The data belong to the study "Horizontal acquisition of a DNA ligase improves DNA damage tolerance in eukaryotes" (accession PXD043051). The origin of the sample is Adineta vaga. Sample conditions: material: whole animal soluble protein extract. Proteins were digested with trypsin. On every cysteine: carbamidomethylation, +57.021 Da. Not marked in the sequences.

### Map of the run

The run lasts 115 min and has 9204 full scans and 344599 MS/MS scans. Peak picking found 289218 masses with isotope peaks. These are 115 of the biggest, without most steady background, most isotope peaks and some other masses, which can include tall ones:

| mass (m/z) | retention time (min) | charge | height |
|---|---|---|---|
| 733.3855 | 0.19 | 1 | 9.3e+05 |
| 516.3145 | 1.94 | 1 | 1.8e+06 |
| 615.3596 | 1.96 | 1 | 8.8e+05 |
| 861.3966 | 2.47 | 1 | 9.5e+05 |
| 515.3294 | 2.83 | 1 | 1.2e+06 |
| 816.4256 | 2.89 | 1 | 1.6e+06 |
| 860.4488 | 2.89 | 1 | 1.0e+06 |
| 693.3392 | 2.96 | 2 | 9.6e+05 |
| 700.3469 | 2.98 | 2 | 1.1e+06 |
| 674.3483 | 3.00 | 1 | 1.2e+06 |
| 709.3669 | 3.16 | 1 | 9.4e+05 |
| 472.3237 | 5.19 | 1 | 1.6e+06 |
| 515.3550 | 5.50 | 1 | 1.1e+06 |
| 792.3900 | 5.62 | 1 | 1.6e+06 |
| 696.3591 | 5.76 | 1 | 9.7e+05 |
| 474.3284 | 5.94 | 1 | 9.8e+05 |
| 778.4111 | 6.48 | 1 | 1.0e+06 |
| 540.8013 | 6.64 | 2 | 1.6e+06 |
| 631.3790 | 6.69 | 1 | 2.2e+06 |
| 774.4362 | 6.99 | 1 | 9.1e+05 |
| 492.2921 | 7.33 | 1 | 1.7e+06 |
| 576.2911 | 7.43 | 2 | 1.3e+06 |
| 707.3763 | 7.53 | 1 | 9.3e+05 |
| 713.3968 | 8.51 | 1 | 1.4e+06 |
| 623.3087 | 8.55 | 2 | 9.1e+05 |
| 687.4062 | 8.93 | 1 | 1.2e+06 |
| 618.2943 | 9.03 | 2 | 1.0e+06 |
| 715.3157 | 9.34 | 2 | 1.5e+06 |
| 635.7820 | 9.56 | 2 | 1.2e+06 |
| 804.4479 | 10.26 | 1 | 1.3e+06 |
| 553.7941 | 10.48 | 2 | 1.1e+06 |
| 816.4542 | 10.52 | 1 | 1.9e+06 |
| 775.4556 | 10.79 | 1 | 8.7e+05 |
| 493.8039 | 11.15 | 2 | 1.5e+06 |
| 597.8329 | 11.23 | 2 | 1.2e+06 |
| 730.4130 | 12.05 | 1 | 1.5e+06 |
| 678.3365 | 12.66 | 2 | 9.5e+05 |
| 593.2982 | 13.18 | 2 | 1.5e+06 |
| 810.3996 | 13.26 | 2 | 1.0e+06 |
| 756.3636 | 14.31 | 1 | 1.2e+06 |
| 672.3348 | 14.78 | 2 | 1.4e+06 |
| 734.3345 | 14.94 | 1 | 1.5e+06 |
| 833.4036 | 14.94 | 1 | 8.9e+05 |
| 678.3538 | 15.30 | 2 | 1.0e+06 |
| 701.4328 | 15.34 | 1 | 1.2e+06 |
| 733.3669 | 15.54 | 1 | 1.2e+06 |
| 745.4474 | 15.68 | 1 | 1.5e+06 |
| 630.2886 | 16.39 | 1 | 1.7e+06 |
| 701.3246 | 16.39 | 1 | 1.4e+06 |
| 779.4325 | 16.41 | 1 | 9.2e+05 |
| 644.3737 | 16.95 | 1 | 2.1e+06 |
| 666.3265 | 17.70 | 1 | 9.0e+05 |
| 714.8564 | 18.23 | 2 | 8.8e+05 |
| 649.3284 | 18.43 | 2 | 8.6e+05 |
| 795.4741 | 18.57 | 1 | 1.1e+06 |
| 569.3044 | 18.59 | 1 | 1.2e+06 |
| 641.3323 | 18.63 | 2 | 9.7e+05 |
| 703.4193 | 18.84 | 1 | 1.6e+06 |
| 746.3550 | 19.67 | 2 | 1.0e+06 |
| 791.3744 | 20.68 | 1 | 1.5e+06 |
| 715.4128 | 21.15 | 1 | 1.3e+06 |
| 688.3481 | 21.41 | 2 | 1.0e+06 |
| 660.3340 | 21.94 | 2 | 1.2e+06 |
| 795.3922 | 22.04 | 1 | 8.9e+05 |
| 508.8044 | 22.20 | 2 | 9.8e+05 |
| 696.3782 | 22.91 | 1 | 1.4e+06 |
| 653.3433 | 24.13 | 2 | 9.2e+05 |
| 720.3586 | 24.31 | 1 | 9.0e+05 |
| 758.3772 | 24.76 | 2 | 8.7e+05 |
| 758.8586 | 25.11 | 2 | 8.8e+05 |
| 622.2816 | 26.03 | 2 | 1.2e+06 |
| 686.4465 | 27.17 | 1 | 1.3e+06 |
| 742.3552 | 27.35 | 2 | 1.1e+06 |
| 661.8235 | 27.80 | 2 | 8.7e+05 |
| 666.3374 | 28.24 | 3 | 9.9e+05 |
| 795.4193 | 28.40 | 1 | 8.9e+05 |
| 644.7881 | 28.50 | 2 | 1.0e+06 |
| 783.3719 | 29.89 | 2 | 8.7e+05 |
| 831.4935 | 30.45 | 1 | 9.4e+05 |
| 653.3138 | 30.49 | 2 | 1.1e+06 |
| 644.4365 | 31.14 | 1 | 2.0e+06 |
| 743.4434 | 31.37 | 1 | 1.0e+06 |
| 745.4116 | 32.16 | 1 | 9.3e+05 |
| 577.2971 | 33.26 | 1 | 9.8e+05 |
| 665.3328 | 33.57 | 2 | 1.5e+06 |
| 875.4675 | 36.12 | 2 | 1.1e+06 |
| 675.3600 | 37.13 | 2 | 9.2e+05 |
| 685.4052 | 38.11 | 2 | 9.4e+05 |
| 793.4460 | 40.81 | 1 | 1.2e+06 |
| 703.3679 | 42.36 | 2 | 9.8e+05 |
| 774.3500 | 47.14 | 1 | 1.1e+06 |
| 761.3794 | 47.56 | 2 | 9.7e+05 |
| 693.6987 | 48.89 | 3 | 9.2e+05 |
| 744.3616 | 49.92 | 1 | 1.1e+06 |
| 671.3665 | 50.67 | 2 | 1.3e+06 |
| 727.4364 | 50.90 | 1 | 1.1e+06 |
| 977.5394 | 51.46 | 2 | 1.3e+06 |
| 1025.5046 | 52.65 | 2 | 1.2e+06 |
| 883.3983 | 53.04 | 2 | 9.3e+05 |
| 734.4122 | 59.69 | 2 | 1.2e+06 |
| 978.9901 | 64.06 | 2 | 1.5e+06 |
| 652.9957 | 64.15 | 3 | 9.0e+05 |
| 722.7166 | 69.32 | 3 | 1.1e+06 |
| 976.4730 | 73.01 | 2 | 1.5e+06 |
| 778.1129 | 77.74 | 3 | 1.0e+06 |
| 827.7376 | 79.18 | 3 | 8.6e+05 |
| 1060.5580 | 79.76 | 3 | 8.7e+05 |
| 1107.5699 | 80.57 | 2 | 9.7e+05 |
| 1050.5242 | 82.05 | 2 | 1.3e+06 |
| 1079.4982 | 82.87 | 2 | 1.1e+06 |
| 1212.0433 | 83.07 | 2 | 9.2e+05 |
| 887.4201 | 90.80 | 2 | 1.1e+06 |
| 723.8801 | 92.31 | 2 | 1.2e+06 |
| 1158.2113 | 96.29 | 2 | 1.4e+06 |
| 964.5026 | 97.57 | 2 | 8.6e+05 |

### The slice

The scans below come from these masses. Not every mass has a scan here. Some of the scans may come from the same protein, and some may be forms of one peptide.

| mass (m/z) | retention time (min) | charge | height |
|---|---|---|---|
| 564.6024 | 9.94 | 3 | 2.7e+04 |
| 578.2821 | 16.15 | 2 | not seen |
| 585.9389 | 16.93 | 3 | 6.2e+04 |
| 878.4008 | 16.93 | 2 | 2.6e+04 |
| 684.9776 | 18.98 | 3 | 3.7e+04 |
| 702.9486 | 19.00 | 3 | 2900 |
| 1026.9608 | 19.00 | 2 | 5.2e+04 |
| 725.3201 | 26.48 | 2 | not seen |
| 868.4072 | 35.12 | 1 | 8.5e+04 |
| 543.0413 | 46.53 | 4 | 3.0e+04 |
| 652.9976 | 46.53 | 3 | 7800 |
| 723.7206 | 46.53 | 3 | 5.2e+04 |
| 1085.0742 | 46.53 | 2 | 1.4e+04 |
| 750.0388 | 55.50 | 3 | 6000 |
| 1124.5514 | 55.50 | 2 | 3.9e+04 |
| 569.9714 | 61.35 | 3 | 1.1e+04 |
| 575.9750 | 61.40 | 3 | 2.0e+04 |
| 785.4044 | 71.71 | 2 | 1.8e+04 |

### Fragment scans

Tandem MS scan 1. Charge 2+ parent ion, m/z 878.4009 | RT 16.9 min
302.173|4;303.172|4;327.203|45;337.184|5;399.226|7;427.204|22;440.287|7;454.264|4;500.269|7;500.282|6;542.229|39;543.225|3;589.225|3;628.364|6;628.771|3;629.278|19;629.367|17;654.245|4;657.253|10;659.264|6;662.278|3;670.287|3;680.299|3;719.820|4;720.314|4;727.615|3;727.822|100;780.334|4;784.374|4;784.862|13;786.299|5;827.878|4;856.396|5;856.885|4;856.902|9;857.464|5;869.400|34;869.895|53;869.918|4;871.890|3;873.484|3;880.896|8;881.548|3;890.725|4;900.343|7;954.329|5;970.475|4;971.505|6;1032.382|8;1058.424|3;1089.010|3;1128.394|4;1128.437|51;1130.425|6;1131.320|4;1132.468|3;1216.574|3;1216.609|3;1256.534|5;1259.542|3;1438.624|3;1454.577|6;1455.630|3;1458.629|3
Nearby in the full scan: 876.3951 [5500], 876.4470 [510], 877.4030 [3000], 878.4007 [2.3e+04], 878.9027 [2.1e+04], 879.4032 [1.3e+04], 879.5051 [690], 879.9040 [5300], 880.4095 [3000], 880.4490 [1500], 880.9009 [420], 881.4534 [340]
Best hit: none found

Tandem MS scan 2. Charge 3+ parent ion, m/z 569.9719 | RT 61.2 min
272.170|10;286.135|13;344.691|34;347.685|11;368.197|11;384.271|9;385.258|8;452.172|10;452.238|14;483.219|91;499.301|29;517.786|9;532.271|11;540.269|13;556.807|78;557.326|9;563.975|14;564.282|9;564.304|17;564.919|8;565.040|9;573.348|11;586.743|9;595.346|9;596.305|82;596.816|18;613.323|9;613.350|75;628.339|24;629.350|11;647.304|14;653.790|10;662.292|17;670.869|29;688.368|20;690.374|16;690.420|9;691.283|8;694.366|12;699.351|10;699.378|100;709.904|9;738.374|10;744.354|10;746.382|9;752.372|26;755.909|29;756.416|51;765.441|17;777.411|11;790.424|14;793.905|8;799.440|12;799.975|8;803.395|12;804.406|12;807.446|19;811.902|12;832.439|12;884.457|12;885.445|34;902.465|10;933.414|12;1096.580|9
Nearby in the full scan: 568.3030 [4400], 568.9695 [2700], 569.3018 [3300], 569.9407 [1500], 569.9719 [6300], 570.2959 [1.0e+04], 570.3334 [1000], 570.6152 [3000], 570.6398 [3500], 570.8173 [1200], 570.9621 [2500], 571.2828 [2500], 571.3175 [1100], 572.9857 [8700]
Best hit: QS(-h2o)LGDLPIVDDEIRR - 90%
Source protein: Coatomer subunit beta (EDS130_LOCUS20576, A0A814PYV2, Adineta ricciae)
Identified fragments:
  573.348 y4
  688.368 y5 +D
  344.691 y5^2
  803.395 y6 +D
  902.465 y7 +V
  556.807 y9^2 +PI
  613.350 y10^2 +L
  670.869 y11^2 +D
  699.378 y12^2 +G
  755.909 y13^2 +L
  790.424 y14^2 +S(-h2o)
  368.197 b4
  483.219 b5 +D
  596.305 b6 +L
  884.457 y7-H2O
  885.445 y7-NH3
  690.374 y12-H2O^2
  563.975 parent-H2O^3
  564.304 parent-NH3^3
  540.269 int. PIVDD
  756.416 y13^2 isotope

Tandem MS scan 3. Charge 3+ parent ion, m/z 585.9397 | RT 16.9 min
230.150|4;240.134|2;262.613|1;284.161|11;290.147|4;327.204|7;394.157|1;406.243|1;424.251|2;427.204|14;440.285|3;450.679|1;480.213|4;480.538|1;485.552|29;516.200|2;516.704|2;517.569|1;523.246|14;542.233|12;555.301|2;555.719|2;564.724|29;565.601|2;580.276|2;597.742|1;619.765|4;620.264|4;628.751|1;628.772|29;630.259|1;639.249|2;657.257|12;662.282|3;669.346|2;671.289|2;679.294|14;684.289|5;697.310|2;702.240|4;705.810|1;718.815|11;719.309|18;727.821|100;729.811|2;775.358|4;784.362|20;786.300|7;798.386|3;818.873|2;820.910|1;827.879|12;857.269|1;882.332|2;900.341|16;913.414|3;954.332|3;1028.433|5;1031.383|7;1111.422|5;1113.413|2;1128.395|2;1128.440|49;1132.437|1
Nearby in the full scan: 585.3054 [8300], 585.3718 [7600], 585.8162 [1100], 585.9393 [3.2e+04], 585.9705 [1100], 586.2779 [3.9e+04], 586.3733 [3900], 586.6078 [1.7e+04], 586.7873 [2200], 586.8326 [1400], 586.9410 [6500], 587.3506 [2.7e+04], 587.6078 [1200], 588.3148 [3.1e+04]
Best hit: TSLPSK(me)PMNEDDHDR - 65%
Source protein: Coatomer subunit beta (EDS130_LOCUS20576, A0A814PYV2, Adineta ricciae), if the peptide is right
Identified fragments:
  290.147 y2 +DR
  427.204 y3 +H
  542.233 y4 +D
  657.257 y5 +D
  786.300 y6 +E
  900.341 y7 +N
  450.679 y7^2
  1031.383 y8 +M
  516.200 y8^2
  1128.440 y9 +P
  564.724 y9^2
  679.294 y11^2 +SK(me)
  727.821 y12^2 +P
  485.552 y12^3
  784.362 y13^2 +L
  523.246 y13^3
  827.879 y14^2 +S
  262.613 y4-H2O^2
  639.249 y5-H2O
  882.332 y7-H2O
  1111.422 y9-NH3
  555.719 y9-H2O^2
  718.815 y12-H2O^2
  719.309 y12-NH3^2
  775.358 y13-H2O^2
  818.873 y14-H2O^2
  284.161 b3-H2O
  230.150 int. SK(me)
  327.204 int. PSK(me)
  440.285 int. LPSK(me)
  702.240 int. PMNEDD
  516.704 y8^2 isotope

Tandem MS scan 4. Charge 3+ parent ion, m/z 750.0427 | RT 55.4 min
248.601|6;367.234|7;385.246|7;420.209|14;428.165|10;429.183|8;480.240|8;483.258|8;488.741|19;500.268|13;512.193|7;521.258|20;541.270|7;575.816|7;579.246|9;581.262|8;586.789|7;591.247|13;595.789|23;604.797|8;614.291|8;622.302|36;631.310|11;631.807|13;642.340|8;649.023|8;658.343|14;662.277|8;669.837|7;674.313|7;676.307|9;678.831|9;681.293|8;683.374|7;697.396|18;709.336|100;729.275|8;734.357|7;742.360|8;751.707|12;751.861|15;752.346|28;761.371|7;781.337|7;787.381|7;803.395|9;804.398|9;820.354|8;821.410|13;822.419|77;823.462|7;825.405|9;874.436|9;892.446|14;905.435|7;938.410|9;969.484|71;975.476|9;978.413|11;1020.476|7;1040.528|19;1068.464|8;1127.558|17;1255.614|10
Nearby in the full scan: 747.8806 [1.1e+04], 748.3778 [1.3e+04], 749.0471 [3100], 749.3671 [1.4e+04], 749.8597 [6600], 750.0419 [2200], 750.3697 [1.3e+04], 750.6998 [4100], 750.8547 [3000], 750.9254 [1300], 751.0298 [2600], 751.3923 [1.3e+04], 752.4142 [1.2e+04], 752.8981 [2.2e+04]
Best hit: unknown

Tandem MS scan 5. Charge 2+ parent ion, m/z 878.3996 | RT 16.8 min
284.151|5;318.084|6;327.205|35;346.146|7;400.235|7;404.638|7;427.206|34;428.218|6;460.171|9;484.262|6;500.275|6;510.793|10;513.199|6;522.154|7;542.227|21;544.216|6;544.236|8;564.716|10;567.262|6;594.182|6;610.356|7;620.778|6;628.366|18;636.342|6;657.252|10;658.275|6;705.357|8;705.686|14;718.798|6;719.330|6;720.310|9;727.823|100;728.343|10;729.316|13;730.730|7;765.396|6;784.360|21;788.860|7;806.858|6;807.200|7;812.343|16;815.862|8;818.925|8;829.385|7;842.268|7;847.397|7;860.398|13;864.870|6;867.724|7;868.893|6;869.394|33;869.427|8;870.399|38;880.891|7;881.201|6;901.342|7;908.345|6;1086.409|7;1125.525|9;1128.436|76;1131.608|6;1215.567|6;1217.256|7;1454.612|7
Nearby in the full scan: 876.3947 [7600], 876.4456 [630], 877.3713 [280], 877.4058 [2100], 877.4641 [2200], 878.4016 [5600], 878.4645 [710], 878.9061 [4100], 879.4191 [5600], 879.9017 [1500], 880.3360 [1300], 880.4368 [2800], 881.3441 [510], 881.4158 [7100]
Best hit: TSLPSK(me)PMNEDDHDR - 35%
Source protein: Coatomer subunit beta (EDS130_LOCUS20576, A0A814PYV2, Adineta ricciae), if the peptide is right
Identified fragments:
  427.206 y3 +HDR
  542.227 y4 +D
  657.252 y5 +D
  1128.436 y9
  564.716 y9^2
  1454.612 y12 +PSK(me)
  727.823 y12^2
  784.360 y13^2 +L
  628.366 b6
  610.356 b6-H2O
  869.394 parent-H2O^2
  327.205 int. PSK(me)

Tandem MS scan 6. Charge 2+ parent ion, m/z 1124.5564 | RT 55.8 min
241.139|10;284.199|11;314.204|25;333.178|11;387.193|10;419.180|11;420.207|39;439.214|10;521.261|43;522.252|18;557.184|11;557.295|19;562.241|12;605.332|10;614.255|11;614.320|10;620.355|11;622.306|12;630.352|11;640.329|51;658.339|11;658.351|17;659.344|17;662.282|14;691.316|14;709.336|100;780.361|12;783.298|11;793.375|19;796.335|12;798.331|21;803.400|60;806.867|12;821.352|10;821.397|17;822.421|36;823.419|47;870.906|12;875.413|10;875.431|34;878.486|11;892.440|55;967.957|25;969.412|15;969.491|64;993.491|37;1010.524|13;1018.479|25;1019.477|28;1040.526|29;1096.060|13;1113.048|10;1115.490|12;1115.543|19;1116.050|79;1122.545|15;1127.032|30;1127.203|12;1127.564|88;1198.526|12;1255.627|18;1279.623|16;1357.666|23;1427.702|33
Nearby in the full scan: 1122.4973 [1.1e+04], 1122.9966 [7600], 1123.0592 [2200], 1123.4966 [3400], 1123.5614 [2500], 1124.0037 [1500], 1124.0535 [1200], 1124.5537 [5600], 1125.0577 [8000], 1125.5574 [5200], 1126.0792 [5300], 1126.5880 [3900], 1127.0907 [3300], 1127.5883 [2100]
Best hit: none found

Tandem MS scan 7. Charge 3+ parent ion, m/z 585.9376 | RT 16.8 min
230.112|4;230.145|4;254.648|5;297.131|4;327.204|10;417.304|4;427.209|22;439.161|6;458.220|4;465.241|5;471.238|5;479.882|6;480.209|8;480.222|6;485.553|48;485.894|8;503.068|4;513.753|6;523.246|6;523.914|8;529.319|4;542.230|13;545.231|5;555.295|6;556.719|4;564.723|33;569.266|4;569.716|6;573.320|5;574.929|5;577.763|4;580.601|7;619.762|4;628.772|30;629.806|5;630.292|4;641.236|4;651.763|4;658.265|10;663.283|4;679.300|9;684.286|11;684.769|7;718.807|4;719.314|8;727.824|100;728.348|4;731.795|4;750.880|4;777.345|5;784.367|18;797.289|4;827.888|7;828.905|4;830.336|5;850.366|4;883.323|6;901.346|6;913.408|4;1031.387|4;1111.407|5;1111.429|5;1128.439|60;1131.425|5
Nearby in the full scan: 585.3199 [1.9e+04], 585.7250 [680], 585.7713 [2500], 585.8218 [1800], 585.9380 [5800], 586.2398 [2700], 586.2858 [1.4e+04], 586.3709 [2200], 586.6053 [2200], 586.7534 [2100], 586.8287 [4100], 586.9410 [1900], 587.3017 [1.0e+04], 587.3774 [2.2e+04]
Best hit: TSLPSK(me)PMNEDDHDR - 50%
Source protein: Coatomer subunit beta (EDS130_LOCUS20576, A0A814PYV2, Adineta ricciae), if the peptide is right
Identified fragments:
  427.209 y3 +HDR
  542.230 y4 +D
  1031.387 y8
  1128.439 y9 +P
  564.723 y9^2
  679.300 y11^2 +SK(me)
  727.824 y12^2 +P
  485.553 y12^3
  784.367 y13^2 +L
  523.246 y13^3
  827.888 y14^2 +S
  883.323 y7-NH3
  1111.407 y9-NH3
  718.807 y12-H2O^2
  719.314 y12-NH3^2
  327.204 int. PSK(me)
  555.295 int. PSK(me)PM

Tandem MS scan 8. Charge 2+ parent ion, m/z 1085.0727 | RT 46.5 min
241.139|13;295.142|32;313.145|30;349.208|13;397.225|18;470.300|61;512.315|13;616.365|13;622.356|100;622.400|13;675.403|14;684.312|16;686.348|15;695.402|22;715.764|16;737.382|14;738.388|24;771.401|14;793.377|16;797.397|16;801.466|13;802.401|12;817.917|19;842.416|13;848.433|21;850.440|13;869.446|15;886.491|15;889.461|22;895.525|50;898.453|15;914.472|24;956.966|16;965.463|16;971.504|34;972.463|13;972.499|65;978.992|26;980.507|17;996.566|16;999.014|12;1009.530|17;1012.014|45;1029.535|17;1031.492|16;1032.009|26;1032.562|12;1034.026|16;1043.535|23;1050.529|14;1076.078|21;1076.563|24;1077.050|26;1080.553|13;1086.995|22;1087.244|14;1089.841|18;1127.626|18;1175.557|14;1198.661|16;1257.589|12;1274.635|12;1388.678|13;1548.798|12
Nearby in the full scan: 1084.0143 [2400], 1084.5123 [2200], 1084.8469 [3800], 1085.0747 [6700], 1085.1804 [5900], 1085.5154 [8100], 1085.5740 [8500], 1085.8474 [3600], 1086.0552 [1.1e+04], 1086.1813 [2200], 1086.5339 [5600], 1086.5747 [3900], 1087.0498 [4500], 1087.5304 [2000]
Best hit: LVEKPQSITMAPHDFTNIK - 99%
Source protein: Coatomer subunit beta (EDS130_LOCUS20576, A0A814PYV2, Adineta ricciae)
Identified fragments:
  622.356 y5
  737.382 y6 +D
  971.504 y8 +PH
  1274.635 y11 +TMA
  850.440 y15^2
  914.472 y16^2 +K
  978.992 y17^2 +E
  470.300 b4
  695.402 b6 +PQ
  895.525 b8 +SI
  996.566 b9 +T
  1127.626 b10 +M
  1198.661 b11 +A
  898.453 b16^2
  1012.014 b18^2 +NI
  1257.589 y11-NH3
  793.377 y14-NH3^2
  889.461 b16-H2O^2
  1076.078 parent-H2O^2
  1076.563 parent-NH3^2

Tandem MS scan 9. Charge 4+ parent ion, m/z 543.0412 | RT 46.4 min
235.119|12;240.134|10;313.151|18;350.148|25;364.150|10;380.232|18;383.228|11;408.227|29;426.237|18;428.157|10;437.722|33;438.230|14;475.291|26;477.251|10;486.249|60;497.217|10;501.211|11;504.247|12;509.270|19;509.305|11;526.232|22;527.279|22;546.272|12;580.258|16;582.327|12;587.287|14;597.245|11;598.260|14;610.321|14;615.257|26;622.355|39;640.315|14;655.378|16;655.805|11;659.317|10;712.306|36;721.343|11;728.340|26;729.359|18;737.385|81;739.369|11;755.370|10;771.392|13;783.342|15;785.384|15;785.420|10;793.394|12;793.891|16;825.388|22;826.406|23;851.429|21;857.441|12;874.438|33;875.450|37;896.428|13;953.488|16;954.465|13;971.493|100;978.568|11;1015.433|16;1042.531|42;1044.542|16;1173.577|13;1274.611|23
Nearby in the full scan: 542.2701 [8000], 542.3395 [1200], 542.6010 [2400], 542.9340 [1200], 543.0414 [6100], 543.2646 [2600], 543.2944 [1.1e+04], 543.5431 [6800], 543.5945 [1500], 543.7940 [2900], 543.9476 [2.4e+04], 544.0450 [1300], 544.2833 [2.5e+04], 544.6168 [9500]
The same neutral mass as scan 8, at another charge and at about the same time. The peaks in common include scan 8's y5, y6, y8 and y11.
Best hit: LVEKPQSITMAPHDFTNIK - 90%
Source protein: Coatomer subunit beta (EDS130_LOCUS20576, A0A814PYV2, Adineta ricciae)
Identified fragments:
  475.291 y4
  622.355 y5 +F
  737.385 y6 +D
  874.438 y7 +H
  437.722 y7^2
  971.493 y8 +P
  486.249 y8^2
  1042.531 y9 +A
  1173.577 y10 +M
  587.287 y10^2
  1274.611 y11 +T
  953.488 y8-H2O
  954.465 y8-NH3
  477.251 y8-H2O^2
  729.359 y13-NH3^2
  793.394 y14-NH3^2
  978.568 b9-H2O
  235.119 int. PH
  313.151 int. PQS
  350.148 int. PHD
  364.150 int. DFT
  426.237 int. PQSI
  497.217 int. PHDF
  501.211 int. HDFT
  527.279 int. PQSIT
  598.260 int. PHDFT
  712.306 int. PHDFTN
  793.891 y14-NH3^2 isotope

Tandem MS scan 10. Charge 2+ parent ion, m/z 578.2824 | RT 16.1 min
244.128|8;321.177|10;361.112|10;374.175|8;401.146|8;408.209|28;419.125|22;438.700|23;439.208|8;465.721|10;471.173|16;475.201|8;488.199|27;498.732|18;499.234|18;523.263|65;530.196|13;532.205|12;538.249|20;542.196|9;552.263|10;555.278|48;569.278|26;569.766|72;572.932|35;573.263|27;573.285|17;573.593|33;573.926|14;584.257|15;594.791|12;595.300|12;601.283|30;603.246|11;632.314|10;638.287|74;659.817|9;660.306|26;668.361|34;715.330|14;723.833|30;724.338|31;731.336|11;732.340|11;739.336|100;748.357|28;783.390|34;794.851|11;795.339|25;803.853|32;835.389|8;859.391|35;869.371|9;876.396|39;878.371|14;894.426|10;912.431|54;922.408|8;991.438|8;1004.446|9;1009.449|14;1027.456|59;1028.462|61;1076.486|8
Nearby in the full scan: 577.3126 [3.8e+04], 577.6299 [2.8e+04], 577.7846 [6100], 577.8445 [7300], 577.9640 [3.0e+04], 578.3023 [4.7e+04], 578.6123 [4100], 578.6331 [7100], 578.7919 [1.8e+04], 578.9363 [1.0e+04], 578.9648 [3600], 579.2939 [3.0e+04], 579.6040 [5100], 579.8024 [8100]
Best hit: KDEDIFSSSK - 99%
Source protein: Coatomer subunit beta (EDS130_LOCUS20576, A0A814PYV2, Adineta ricciae)
Identified fragments:
  321.177 y3 +SSK
  408.209 y4 +S
  555.278 y5 +F
  668.361 y6 +I
  783.390 y7 +D
  912.431 y8 +E
  1027.456 y9 +D
  244.128 b2 +KD
  488.199 b4 +ED
  601.283 b5 +I
  748.357 b6 +F
  835.389 b7 +S
  922.408 b8 +S
  1009.449 b9 +S
  538.249 y5-NH3
  894.426 y8-H2O
  471.173 b4-NH3
  584.257 b5-NH3
  991.438 b9-H2O
  573.285 a5
  569.278 parent-H2O^2
  569.766 parent-NH3^2
  1028.462 y9 isotope

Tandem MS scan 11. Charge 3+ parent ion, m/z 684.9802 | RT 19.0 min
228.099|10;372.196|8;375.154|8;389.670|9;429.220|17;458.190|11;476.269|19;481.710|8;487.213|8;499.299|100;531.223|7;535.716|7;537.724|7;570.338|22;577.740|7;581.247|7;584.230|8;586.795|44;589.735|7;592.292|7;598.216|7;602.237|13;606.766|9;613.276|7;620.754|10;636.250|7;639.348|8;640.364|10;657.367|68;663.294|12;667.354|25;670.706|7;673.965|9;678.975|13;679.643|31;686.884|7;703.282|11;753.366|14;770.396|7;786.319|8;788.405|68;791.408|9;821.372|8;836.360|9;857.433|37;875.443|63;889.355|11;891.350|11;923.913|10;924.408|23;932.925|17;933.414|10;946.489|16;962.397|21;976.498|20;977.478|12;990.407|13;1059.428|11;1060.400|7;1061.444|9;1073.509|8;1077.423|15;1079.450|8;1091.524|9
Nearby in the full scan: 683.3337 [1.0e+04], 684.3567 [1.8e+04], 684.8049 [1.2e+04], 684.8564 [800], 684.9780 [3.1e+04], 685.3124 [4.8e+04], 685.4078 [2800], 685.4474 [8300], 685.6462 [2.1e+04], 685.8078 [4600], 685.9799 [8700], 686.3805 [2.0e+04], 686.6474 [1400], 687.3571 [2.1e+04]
Best hit: STGETKDDQDTSMSAPVQR - 99%
Source protein: Coatomer subunit beta (EDS130_LOCUS20576, A0A814PYV2, Adineta ricciae)
Identified fragments:
  499.299 y4
  570.338 y5 +A
  657.367 y6 +S
  788.405 y7 +M
  875.443 y8 +S
  976.498 y9 +T
  1091.524 y10 +D
  932.925 y17^2
  375.154 b4
  962.397 b9
  481.710 b9^2
  1077.423 b10 +D
  589.735 b11^2 +T
  639.348 y6-H2O
  770.396 y7-H2O
  857.433 y8-H2O
  429.220 y8-H2O^2
  1073.509 y10-H2O
  923.913 y17-H2O^2
  924.408 y17-NH3^2
  228.099 b3-H2O
  458.190 b5-H2O
  1059.428 b10-H2O
  1060.400 b10-NH3
  678.975 parent-H2O^3
  487.213 int. KDDQ

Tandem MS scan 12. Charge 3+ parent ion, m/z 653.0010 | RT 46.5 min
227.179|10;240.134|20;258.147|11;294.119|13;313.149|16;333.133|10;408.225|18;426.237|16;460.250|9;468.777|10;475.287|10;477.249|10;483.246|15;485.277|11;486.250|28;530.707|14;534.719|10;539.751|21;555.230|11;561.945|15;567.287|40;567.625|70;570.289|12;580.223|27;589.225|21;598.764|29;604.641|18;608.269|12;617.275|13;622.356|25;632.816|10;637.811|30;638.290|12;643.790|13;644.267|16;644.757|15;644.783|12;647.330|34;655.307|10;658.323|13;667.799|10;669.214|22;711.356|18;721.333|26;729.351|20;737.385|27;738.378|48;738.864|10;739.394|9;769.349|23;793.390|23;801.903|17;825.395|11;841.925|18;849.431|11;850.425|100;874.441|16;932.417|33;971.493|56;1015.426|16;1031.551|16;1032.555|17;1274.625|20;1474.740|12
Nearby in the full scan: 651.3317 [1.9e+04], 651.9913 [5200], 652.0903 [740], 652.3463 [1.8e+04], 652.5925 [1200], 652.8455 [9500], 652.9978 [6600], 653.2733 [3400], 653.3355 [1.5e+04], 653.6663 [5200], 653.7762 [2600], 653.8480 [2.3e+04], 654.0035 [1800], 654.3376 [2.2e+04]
Against scan 8, this peptide measures about 212.15 Da lighter. The two peak together, so the shorter may have broken off the longer in the ion source. The peaks in common include scan 8's y5, y6, y8, y11 and y15^2. Shifted by that mass: scan 8's b4 to 258.147 (b2 here).
Best hit: EKPQSITMAPHDFTNIK - 99%
Source protein: Coatomer subunit beta (EDS130_LOCUS20576, A0A814PYV2, Adineta ricciae)
Identified fragments:
  475.287 y4
  622.356 y5 +F
  737.385 y6 +D
  874.441 y7 +H
  971.493 y8 +P
  486.250 y8^2
  1274.625 y11 +TMA
  637.811 y11^2
  1474.740 y13 +SI
  801.903 y14^2 +Q
  850.425 y15^2 +P
  567.287 y15^3
  258.147 b2 +EK
  570.289 b5 +PQS
  477.249 y8-H2O^2
  729.351 y13-NH3^2
  793.390 y14-NH3^2
  841.925 y15-NH3^2
  240.134 b2-H2O
  647.330 parent-NH3^3
  313.149 int. PQS
  426.237 int. PQSI
  658.323 int. PQSITM
  567.625 y15^3 isotope

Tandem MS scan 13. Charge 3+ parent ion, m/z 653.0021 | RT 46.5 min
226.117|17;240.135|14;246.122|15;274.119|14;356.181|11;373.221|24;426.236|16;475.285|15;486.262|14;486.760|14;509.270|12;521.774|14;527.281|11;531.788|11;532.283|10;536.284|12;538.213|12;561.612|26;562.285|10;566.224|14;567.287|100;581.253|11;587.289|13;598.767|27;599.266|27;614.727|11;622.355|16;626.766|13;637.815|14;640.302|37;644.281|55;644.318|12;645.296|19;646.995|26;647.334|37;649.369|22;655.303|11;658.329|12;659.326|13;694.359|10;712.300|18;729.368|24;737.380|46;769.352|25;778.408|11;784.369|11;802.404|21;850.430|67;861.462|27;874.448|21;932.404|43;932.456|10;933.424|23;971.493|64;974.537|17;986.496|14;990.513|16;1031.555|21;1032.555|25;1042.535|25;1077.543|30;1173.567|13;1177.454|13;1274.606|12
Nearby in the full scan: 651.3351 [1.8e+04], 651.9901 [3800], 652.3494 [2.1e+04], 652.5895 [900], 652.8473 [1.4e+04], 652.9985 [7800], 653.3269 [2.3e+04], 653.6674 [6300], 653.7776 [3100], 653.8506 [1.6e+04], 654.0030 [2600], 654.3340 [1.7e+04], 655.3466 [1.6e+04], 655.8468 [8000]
The same precursor as scan 12 and at about the same time. Recurring here: that scan's y5, y6, y7, y8, y11, y11^2, y15^2 and y15^3.
Best hit: EKPQSITMAPHDFTNIK - 99%
Source protein: Coatomer subunit beta (EDS130_LOCUS20576, A0A814PYV2, Adineta ricciae)
Identified fragments:
  475.285 y4
  622.355 y5 +F
  737.380 y6 +D
  874.448 y7 +H
  971.493 y8 +P
  1042.535 y9 +A
  521.774 y9^2
  1173.567 y10 +M
  587.289 y10^2
  1274.606 y11 +T
  637.815 y11^2
  694.359 y12^2 +I
  850.430 y15^2 +PQS
  567.287 y15^3
  986.496 b9
  729.368 y13-NH3^2
  240.135 b2-H2O
  659.326 b12-H2O^2
  646.995 parent-H2O^3
  647.334 parent-NH3^3
  426.236 int. PQSI
  527.281 int. PQSIT
  712.300 int. PHDFTN

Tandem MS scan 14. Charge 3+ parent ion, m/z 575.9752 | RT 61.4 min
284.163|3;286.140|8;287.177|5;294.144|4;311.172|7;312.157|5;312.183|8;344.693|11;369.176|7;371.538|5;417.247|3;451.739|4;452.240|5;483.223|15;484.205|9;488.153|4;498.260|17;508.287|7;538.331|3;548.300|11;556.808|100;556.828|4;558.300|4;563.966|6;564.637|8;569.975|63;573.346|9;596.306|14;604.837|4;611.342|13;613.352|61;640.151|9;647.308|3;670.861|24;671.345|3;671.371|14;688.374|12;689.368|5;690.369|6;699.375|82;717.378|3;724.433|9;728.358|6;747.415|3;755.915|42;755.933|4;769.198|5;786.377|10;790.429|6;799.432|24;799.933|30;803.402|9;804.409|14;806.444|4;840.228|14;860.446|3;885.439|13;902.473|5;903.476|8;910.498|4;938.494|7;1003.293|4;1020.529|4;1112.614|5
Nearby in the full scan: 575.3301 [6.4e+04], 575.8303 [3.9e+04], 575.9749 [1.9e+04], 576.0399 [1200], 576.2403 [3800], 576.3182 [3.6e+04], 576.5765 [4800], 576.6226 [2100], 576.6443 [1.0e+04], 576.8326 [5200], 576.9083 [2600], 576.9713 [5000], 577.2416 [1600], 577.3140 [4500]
Against scan 2, the neutral mass is about 18.01 Da heavier. The peaks in common include that scan's y5^2, y6, y7, y9^2, y10^2, y11^2, y12^2 and y13^2. Shifted by that mass, divided by the ion's charge: scan 2's y14^2 to 799.432.
Best hit: QSLGDLPIVDDEIRR - 99%
Source protein: Coatomer subunit beta (EDS130_LOCUS20576, A0A814PYV2, Adineta ricciae)
Identified fragments:
  573.346 y4
  287.177 y4^2
  688.374 y5 +D
  344.693 y5^2
  803.402 y6 +D
  902.473 y7 +V
  451.739 y7^2
  508.287 y8^2 +I
  1112.614 y9 +P
  556.808 y9^2
  613.352 y10^2 +L
  670.861 y11^2 +D
  699.375 y12^2 +G
  755.915 y13^2 +L
  799.432 y14^2 +S
  671.345 y5-NH3
  786.377 y6-NH3
  885.439 y7-NH3
  548.300 y9-NH3^2
  604.837 y10-NH3^2
  690.369 y12-H2O^2
  790.429 y14-H2O^2
  311.172 b3-H2O
  312.157 b3-NH3
  369.176 b4-NH3
  483.223 b5-H2O
  484.205 b5-NH3
  596.306 b6-H2O
  806.444 b8-H2O
  1020.529 b10-H2O
  569.975 parent-H2O^3
  286.140 int. LGD
  799.933 y14^2 isotope

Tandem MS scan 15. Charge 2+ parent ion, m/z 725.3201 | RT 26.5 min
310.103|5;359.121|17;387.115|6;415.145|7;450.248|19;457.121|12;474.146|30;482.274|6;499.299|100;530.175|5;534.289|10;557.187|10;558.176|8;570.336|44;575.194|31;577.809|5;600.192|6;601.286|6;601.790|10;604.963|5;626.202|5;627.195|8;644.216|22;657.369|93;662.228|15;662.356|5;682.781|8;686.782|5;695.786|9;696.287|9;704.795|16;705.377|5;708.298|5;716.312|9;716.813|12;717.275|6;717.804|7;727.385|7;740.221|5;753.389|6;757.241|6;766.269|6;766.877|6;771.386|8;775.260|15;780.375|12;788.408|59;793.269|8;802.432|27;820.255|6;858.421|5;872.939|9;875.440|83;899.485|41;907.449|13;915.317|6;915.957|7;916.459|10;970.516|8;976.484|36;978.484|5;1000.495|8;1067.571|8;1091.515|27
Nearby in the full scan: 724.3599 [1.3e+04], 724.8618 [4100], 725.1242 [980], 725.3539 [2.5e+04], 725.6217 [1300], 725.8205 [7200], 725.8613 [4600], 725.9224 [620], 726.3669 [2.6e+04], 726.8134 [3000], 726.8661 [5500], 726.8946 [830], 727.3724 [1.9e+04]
Against scan 11, the neutral mass is about 603.29 Da lighter. Recurring here: that scan's y4, y5, y6, y7, y8, y9 and y10.
Best hit: DDQDTSMSAPVQR - 99%
Source protein: Coatomer subunit beta (EDS130_LOCUS20576, A0A814PYV2, Adineta ricciae)
Identified fragments:
  499.299 y4
  570.336 y5 +A
  657.369 y6 +S
  788.408 y7 +M
  875.440 y8 +S
  976.484 y9 +T
  1091.515 y10 +D
  359.121 b3 +DDQ
  474.146 b4 +D
  575.194 b5 +T
  662.228 b6 +S
  793.269 b7 +M
  482.274 y4-NH3
  771.386 y7-NH3
  858.421 y8-NH3
  601.286 y11-H2O^2
  457.121 b4-NH3
  557.187 b5-H2O
  644.216 b6-H2O
  775.260 b7-H2O
  716.312 parent-H2O^2
  716.813 parent-H2O^2 isotope

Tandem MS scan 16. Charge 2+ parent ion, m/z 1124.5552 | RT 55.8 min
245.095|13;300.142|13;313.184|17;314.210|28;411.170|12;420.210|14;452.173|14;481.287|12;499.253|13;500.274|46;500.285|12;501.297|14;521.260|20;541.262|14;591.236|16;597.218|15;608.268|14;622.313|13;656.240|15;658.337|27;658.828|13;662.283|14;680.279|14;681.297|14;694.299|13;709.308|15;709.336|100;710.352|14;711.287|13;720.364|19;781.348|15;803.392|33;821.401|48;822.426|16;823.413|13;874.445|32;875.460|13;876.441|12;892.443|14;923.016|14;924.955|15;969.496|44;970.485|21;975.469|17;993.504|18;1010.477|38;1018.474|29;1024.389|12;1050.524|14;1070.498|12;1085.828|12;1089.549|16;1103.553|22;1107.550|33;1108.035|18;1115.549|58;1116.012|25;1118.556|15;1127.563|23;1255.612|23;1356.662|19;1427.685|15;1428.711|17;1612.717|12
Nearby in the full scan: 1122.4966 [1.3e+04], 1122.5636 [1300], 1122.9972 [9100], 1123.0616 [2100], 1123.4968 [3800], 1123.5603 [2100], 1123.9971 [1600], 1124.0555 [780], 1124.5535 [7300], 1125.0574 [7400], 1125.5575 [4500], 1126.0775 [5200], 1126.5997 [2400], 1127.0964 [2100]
Best hit: unidentified

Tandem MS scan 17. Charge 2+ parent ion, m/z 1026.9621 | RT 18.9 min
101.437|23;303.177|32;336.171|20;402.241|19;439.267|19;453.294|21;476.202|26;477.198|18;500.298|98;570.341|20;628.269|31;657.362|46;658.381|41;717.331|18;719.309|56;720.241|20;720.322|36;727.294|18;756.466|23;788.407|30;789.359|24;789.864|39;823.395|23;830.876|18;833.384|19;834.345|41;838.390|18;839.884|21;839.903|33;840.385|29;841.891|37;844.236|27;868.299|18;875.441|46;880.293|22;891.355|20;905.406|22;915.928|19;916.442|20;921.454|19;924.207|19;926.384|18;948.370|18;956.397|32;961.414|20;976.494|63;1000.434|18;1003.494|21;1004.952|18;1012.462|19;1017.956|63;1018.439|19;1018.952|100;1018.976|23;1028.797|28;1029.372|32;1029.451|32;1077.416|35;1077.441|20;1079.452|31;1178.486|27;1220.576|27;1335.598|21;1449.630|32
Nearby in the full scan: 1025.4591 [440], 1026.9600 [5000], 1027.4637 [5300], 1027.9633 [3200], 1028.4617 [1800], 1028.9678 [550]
Same neutral mass as scan 11, at another charge and at about the same time. Shared peaks include scan 11's b10, y5, y6, y7, y8 and y9.
Best hit: STGETKDDQDTSMSAPVQR - 99%
Source protein: Coatomer subunit beta (EDS130_LOCUS20576, A0A814PYV2, Adineta ricciae)
Identified fragments:
  303.177 y2 +QR
  402.241 y3 +V
  570.341 y5 +AP
  657.362 y6 +S
  788.407 y7 +M
  875.441 y8 +S
  976.494 y9 +T
  1449.630 y13
  789.359 y14^2 +K
  839.884 y15^2 +T
  476.202 b5
  719.309 b7 +KD
  834.345 b8 +D
  1077.441 b10 +QD
  1178.486 b11 +T
  830.876 y15-H2O^2
  1017.956 parent-H2O^2
  1018.439 parent-NH3^2
  789.864 y14^2 isotope
  840.385 y15^2 isotope

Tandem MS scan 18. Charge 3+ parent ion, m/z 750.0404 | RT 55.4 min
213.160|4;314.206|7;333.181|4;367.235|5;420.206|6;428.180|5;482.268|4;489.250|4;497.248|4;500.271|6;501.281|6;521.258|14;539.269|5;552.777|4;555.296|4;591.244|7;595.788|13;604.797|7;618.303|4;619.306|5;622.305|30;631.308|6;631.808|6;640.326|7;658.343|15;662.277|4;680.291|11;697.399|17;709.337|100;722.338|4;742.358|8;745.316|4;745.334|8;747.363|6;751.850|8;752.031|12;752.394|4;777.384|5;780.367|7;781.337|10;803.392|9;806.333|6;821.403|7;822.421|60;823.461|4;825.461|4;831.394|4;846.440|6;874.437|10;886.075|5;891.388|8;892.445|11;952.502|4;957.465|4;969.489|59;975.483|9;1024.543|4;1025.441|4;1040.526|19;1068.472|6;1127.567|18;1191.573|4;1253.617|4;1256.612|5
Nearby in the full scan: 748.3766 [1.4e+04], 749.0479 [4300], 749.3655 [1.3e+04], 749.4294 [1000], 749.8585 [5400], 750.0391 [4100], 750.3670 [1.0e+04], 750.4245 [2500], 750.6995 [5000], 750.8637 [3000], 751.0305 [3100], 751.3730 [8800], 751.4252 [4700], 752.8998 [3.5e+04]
Best hit: not identified

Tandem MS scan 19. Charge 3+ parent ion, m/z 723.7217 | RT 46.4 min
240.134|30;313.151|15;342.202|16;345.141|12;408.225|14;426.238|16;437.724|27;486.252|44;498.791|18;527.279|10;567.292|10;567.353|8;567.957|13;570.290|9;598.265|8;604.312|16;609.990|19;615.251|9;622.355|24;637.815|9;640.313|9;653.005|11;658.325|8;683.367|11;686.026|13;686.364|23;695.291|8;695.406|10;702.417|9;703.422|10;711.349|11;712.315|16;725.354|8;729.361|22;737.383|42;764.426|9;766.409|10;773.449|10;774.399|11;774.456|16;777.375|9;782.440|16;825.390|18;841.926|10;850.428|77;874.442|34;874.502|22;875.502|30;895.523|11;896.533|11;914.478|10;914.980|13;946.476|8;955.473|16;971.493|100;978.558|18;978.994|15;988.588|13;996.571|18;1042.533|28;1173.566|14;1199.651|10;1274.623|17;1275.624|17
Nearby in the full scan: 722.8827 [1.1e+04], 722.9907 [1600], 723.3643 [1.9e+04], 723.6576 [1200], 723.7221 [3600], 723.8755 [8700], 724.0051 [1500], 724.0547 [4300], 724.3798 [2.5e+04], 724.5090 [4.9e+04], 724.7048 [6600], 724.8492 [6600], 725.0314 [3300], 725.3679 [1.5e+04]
Same neutral mass as scan 9, in a different charge state and at about the same time. Shared peaks include scan 9's y6, y7, y7^2, y8, y8^2, y9, y10 and y11.
Best hit: LVEKPQSITMAPHDFTNIK - 99%
Source protein: Coatomer subunit beta (EDS130_LOCUS20576, A0A814PYV2, Adineta ricciae)
Identified fragments:
  622.355 y5
  737.383 y6 +D
  874.442 y7 +H
  437.724 y7^2
  971.493 y8 +P
  486.252 y8^2
  1042.533 y9 +A
  1173.566 y10 +M
  1274.623 y11 +T
  637.815 y11^2
  850.428 y15^2
  914.478 y16^2 +K
  609.990 y16^3
  978.994 y17^2 +E
  653.005 y17^3
  686.026 y18^3 +V
  342.202 b3 +LVE
  567.353 b5 +KP
  695.406 b6 +Q
  782.440 b7 +S
  895.523 b8 +I
  996.571 b9 +T
  498.791 b9^2
  774.399 b14^2
  955.473 b17^2 +FTN
  729.361 y13-NH3^2
  841.926 y15-NH3^2
  764.426 b7-H2O
  978.558 b9-H2O
  946.476 b17-H2O^2
  313.151 int. PQS
  426.238 int. PQSI
  527.279 int. PQSIT
  598.265 int. PHDFT
  658.325 int. PQSITM
  686.364 y18^3 isotope
  896.533 b8 isotope
  914.980 y16^2 isotope
  1275.624 y11 isotope

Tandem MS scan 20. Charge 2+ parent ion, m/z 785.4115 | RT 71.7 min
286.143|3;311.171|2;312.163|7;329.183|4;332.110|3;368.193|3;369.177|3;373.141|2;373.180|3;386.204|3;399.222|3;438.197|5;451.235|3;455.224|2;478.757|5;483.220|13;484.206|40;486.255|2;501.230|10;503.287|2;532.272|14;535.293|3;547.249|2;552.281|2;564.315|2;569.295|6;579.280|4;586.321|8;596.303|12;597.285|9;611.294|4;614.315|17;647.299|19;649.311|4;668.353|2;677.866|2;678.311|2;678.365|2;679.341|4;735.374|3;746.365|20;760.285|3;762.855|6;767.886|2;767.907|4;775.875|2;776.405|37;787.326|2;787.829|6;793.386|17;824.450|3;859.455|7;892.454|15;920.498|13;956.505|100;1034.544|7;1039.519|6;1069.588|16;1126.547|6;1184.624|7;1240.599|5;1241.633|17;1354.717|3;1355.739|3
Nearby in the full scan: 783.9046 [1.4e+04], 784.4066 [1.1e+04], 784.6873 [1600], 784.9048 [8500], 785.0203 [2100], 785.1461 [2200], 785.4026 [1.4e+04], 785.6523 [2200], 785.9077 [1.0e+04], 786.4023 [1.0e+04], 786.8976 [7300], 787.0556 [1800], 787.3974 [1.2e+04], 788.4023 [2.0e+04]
Compared with scan 14, the neutral mass is about 156.10 Da lighter. Shifted by that mass, divided by the ion's charge: scan 14's y5 to 532.272 (y4 here), y6 to 647.299 (y5 here), y7 to 746.365 (y6 here), y9 to 956.505 (y8 here), y9^2 to 478.757 (y8^2 here).
Best hit: QSLGDLPIVDDEIR - 99%
Source protein: Coatomer subunit beta (EDS130_LOCUS20576, A0A814PYV2, Adineta ricciae)
Identified fragments:
  532.272 y4
  647.299 y5 +D
  746.365 y6 +V
  859.455 y7 +I
  956.505 y8 +P
  478.757 y8^2
  1069.588 y9 +L
  535.293 y9^2
  1184.624 y10 +D
  1241.633 y11 +G
  1354.717 y12 +L
  677.866 y12^2
  329.183 b3 +QSL
  386.204 b4 +G
  501.230 b5 +D
  614.315 b6 +L
  824.450 b8 +PI
  311.171 b3-H2O
  368.193 b4-H2O
  369.177 b4-NH3
  483.220 b5-H2O
  484.206 b5-NH3
  596.303 b6-H2O
  597.285 b6-NH3
  586.321 a6
  776.405 parent-H2O^2
  399.222 int. LGDL
  678.365 y12^2 isotope
Likely also present: SIMNSFVNDIFER/2 at m/z 786.38, with y4 564.315, y5 679.341, y6 793.386, y7 892.454, y8 1039.519, y9 1126.547, y10 1240.599

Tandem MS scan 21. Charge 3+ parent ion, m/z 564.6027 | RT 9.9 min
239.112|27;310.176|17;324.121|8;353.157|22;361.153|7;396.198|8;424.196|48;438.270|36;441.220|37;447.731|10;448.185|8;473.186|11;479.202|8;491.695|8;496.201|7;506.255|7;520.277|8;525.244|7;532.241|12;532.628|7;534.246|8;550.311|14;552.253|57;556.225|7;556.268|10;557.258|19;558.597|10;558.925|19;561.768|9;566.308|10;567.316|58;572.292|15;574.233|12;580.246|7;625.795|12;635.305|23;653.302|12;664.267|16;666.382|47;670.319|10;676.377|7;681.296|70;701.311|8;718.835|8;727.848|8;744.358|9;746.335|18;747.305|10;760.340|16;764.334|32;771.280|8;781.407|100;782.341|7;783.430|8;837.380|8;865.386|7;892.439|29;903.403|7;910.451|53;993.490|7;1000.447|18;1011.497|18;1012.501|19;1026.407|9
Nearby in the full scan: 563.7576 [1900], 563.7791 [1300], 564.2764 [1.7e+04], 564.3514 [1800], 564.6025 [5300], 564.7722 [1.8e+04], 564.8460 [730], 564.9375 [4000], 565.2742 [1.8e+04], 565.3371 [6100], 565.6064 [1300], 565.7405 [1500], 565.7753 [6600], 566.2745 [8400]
Best hit: THNAQETEDVEKYK - 99%
Source protein: Coatomer subunit beta (EDS130_LOCUS20576, A0A814PYV2, Adineta ricciae)
Identified fragments:
  310.176 y2 +YK
  438.270 y3 +K
  567.316 y4 +E
  666.382 y5 +V
  781.407 y6 +D
  910.451 y7 +E
  1011.497 y8 +T
  506.255 y8^2
  670.319 y11^2 +AQE
  239.112 b2 +TH
  353.157 b3 +N
  424.196 b4 +A
  552.253 b5 +Q
  681.296 b6 +E
  782.341 b7 +T
  1026.407 b9 +ED
  892.439 y7-H2O
  993.490 y8-H2O
  561.768 y9-H2O^2
  625.795 y10-H2O^2
  718.835 y12-NH3^2
  534.246 b5-H2O
  664.267 b6-NH3
  764.334 b7-H2O
  396.198 a4
  653.302 a6
  558.597 parent-H2O^3
  558.925 parent-NH3^3
  473.186 int. EDVE
  520.277 int. VEKY
  1012.501 y8 isotope

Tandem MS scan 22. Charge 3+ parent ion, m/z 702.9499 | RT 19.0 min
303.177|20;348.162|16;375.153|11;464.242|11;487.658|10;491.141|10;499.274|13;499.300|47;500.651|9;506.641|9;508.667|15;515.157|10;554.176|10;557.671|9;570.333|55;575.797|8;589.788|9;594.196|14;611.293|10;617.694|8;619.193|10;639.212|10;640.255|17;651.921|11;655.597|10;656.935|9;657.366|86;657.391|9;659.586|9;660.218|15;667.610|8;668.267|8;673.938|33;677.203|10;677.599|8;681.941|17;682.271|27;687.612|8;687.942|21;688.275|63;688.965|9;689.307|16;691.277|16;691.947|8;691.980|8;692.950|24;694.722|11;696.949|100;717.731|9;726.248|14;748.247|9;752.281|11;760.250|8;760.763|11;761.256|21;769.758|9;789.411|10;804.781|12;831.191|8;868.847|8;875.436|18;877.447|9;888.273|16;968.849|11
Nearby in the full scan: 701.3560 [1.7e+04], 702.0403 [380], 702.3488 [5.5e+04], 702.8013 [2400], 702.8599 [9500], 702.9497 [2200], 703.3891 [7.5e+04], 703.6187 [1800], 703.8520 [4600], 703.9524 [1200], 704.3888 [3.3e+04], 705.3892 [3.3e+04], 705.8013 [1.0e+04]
Best hit: STGETKDDQDTSM(ox)SAPVQR plus a calcium ion in place of two protons (+37.947 Da), site not determined - 40%
Source protein: Coatomer subunit beta (EDS130_LOCUS20576, A0A814PYV2, Adineta ricciae), if the peptide is right
Identified fragments:
  303.177 y2 +QR
  499.300 y4 +PV
  570.333 y5 +A
  657.366 y6 +S
  752.281 y13^2
  375.153 b4
  804.781 b15^2
  760.250 b14-H2O^2
  760.763 b14-NH3^2
  696.949 parent-H2O^3

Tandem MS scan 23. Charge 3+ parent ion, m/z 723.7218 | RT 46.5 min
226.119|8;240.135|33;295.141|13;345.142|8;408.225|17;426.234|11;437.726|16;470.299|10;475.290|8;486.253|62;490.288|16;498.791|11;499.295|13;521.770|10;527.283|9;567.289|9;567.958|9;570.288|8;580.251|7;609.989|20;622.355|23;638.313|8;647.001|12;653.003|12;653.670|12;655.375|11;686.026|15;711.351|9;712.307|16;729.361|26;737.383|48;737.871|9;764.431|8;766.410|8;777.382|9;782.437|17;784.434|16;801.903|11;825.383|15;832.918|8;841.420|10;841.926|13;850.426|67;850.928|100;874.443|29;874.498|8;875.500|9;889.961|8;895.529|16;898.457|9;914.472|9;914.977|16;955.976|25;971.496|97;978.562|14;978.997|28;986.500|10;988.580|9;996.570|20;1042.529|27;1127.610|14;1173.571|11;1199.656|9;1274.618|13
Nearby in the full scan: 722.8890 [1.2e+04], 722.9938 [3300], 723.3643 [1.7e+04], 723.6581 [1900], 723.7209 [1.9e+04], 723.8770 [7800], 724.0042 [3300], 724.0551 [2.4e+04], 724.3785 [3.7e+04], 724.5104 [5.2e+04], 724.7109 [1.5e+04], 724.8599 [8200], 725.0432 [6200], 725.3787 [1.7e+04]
The same precursor as scan 19 and at about the same time. Recurring here: that scan's y10, y11, y15^2, y16^2, y16^3, y17^2, y17^3 and y18^3.
Best hit: LVEKPQSITMAPHDFTNIK - 99%
Source protein: Coatomer subunit beta (EDS130_LOCUS20576, A0A814PYV2, Adineta ricciae)
Identified fragments:
  475.290 y4
  622.355 y5 +F
  737.383 y6 +D
  874.443 y7 +H
  437.726 y7^2
  971.496 y8 +P
  486.253 y8^2
  1042.529 y9 +A
  521.770 y9^2
  1173.571 y10 +M
  1274.618 y11 +T
  737.871 y13^2 +SI
  801.903 y14^2 +Q
  850.426 y15^2 +P
  914.472 y16^2 +K
  609.989 y16^3
  978.997 y17^2 +E
  653.003 y17^3
  686.026 y18^3 +V
  470.299 b4
  782.437 b7 +PQS
  895.529 b8 +I
  996.570 b9 +T
  498.791 b9^2
  1127.610 b10 +M
  898.457 b16^2
  729.361 y13-NH3^2
  841.420 y15-H2O^2
  841.926 y15-NH3^2
  764.431 b7-H2O
  978.562 b9-H2O
  226.119 int. PQ
  426.234 int. PQSI
  527.283 int. PQSIT
  712.307 int. PHDFTN
  499.295 b9^2 isotope
  850.928 y15^2 isotope
  914.977 y16^2 isotope

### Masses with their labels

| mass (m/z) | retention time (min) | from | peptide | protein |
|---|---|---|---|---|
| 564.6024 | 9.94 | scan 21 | THNAQETEDVEKYK | Coatomer subunit beta (A0A814PYV2) |
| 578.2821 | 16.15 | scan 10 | KDEDIFSSSK | Coatomer subunit beta (A0A814PYV2) |
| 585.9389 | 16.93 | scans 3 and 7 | TSLPSK(me)PMNEDDHDR (uncertain) | Coatomer subunit beta (A0A814PYV2), if the peptide is right |
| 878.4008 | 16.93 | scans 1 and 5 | TSLPSK(me)PMNEDDHDR (only a guess) | Coatomer subunit beta (A0A814PYV2), if the peptide is right |
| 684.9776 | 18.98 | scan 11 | STGETKDDQDTSMSAPVQR | Coatomer subunit beta (A0A814PYV2) |
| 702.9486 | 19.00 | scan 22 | STGETKDDQDTSM(ox)SAPVQR + a calcium ion in place of two protons (+37.947 Da) (site open) (only a guess) | Coatomer subunit beta (A0A814PYV2), if the peptide is right |
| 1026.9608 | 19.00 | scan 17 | STGETKDDQDTSMSAPVQR | Coatomer subunit beta (A0A814PYV2) |
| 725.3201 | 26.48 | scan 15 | DDQDTSMSAPVQR | Coatomer subunit beta (A0A814PYV2) |
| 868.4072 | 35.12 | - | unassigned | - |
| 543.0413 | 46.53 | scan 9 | LVEKPQSITMAPHDFTNIK | Coatomer subunit beta (A0A814PYV2) |
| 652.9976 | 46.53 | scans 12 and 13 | EKPQSITMAPHDFTNIK | Coatomer subunit beta (A0A814PYV2) |
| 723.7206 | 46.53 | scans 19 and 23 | LVEKPQSITMAPHDFTNIK | Coatomer subunit beta (A0A814PYV2) |
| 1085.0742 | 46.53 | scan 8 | LVEKPQSITMAPHDFTNIK | Coatomer subunit beta (A0A814PYV2) |
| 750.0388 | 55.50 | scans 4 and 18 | unassigned | - |
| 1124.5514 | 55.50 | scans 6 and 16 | unassigned | - |
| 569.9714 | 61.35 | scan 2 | QS(-h2o)LGDLPIVDDEIRR | Coatomer subunit beta (A0A814PYV2) |
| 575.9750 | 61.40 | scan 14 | QSLGDLPIVDDEIRR | Coatomer subunit beta (A0A814PYV2) |
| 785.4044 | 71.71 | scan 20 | QSLGDLPIVDDEIR | Coatomer subunit beta (A0A814PYV2) |

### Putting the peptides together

- Scans 2, 8, 9, 10, 11, 12, 13, 14, 15, 17, 19, 20, 21 and 23: 8 peptides of Coatomer subunit beta (EDS130_LOCUS20576, A0A814PYV2, Adineta ricciae). These scans cover residues 373-386, 487-520, 719-728 and 784-802 of its 975 residues. Scans 3, 5, 7 and 22 may belong here too.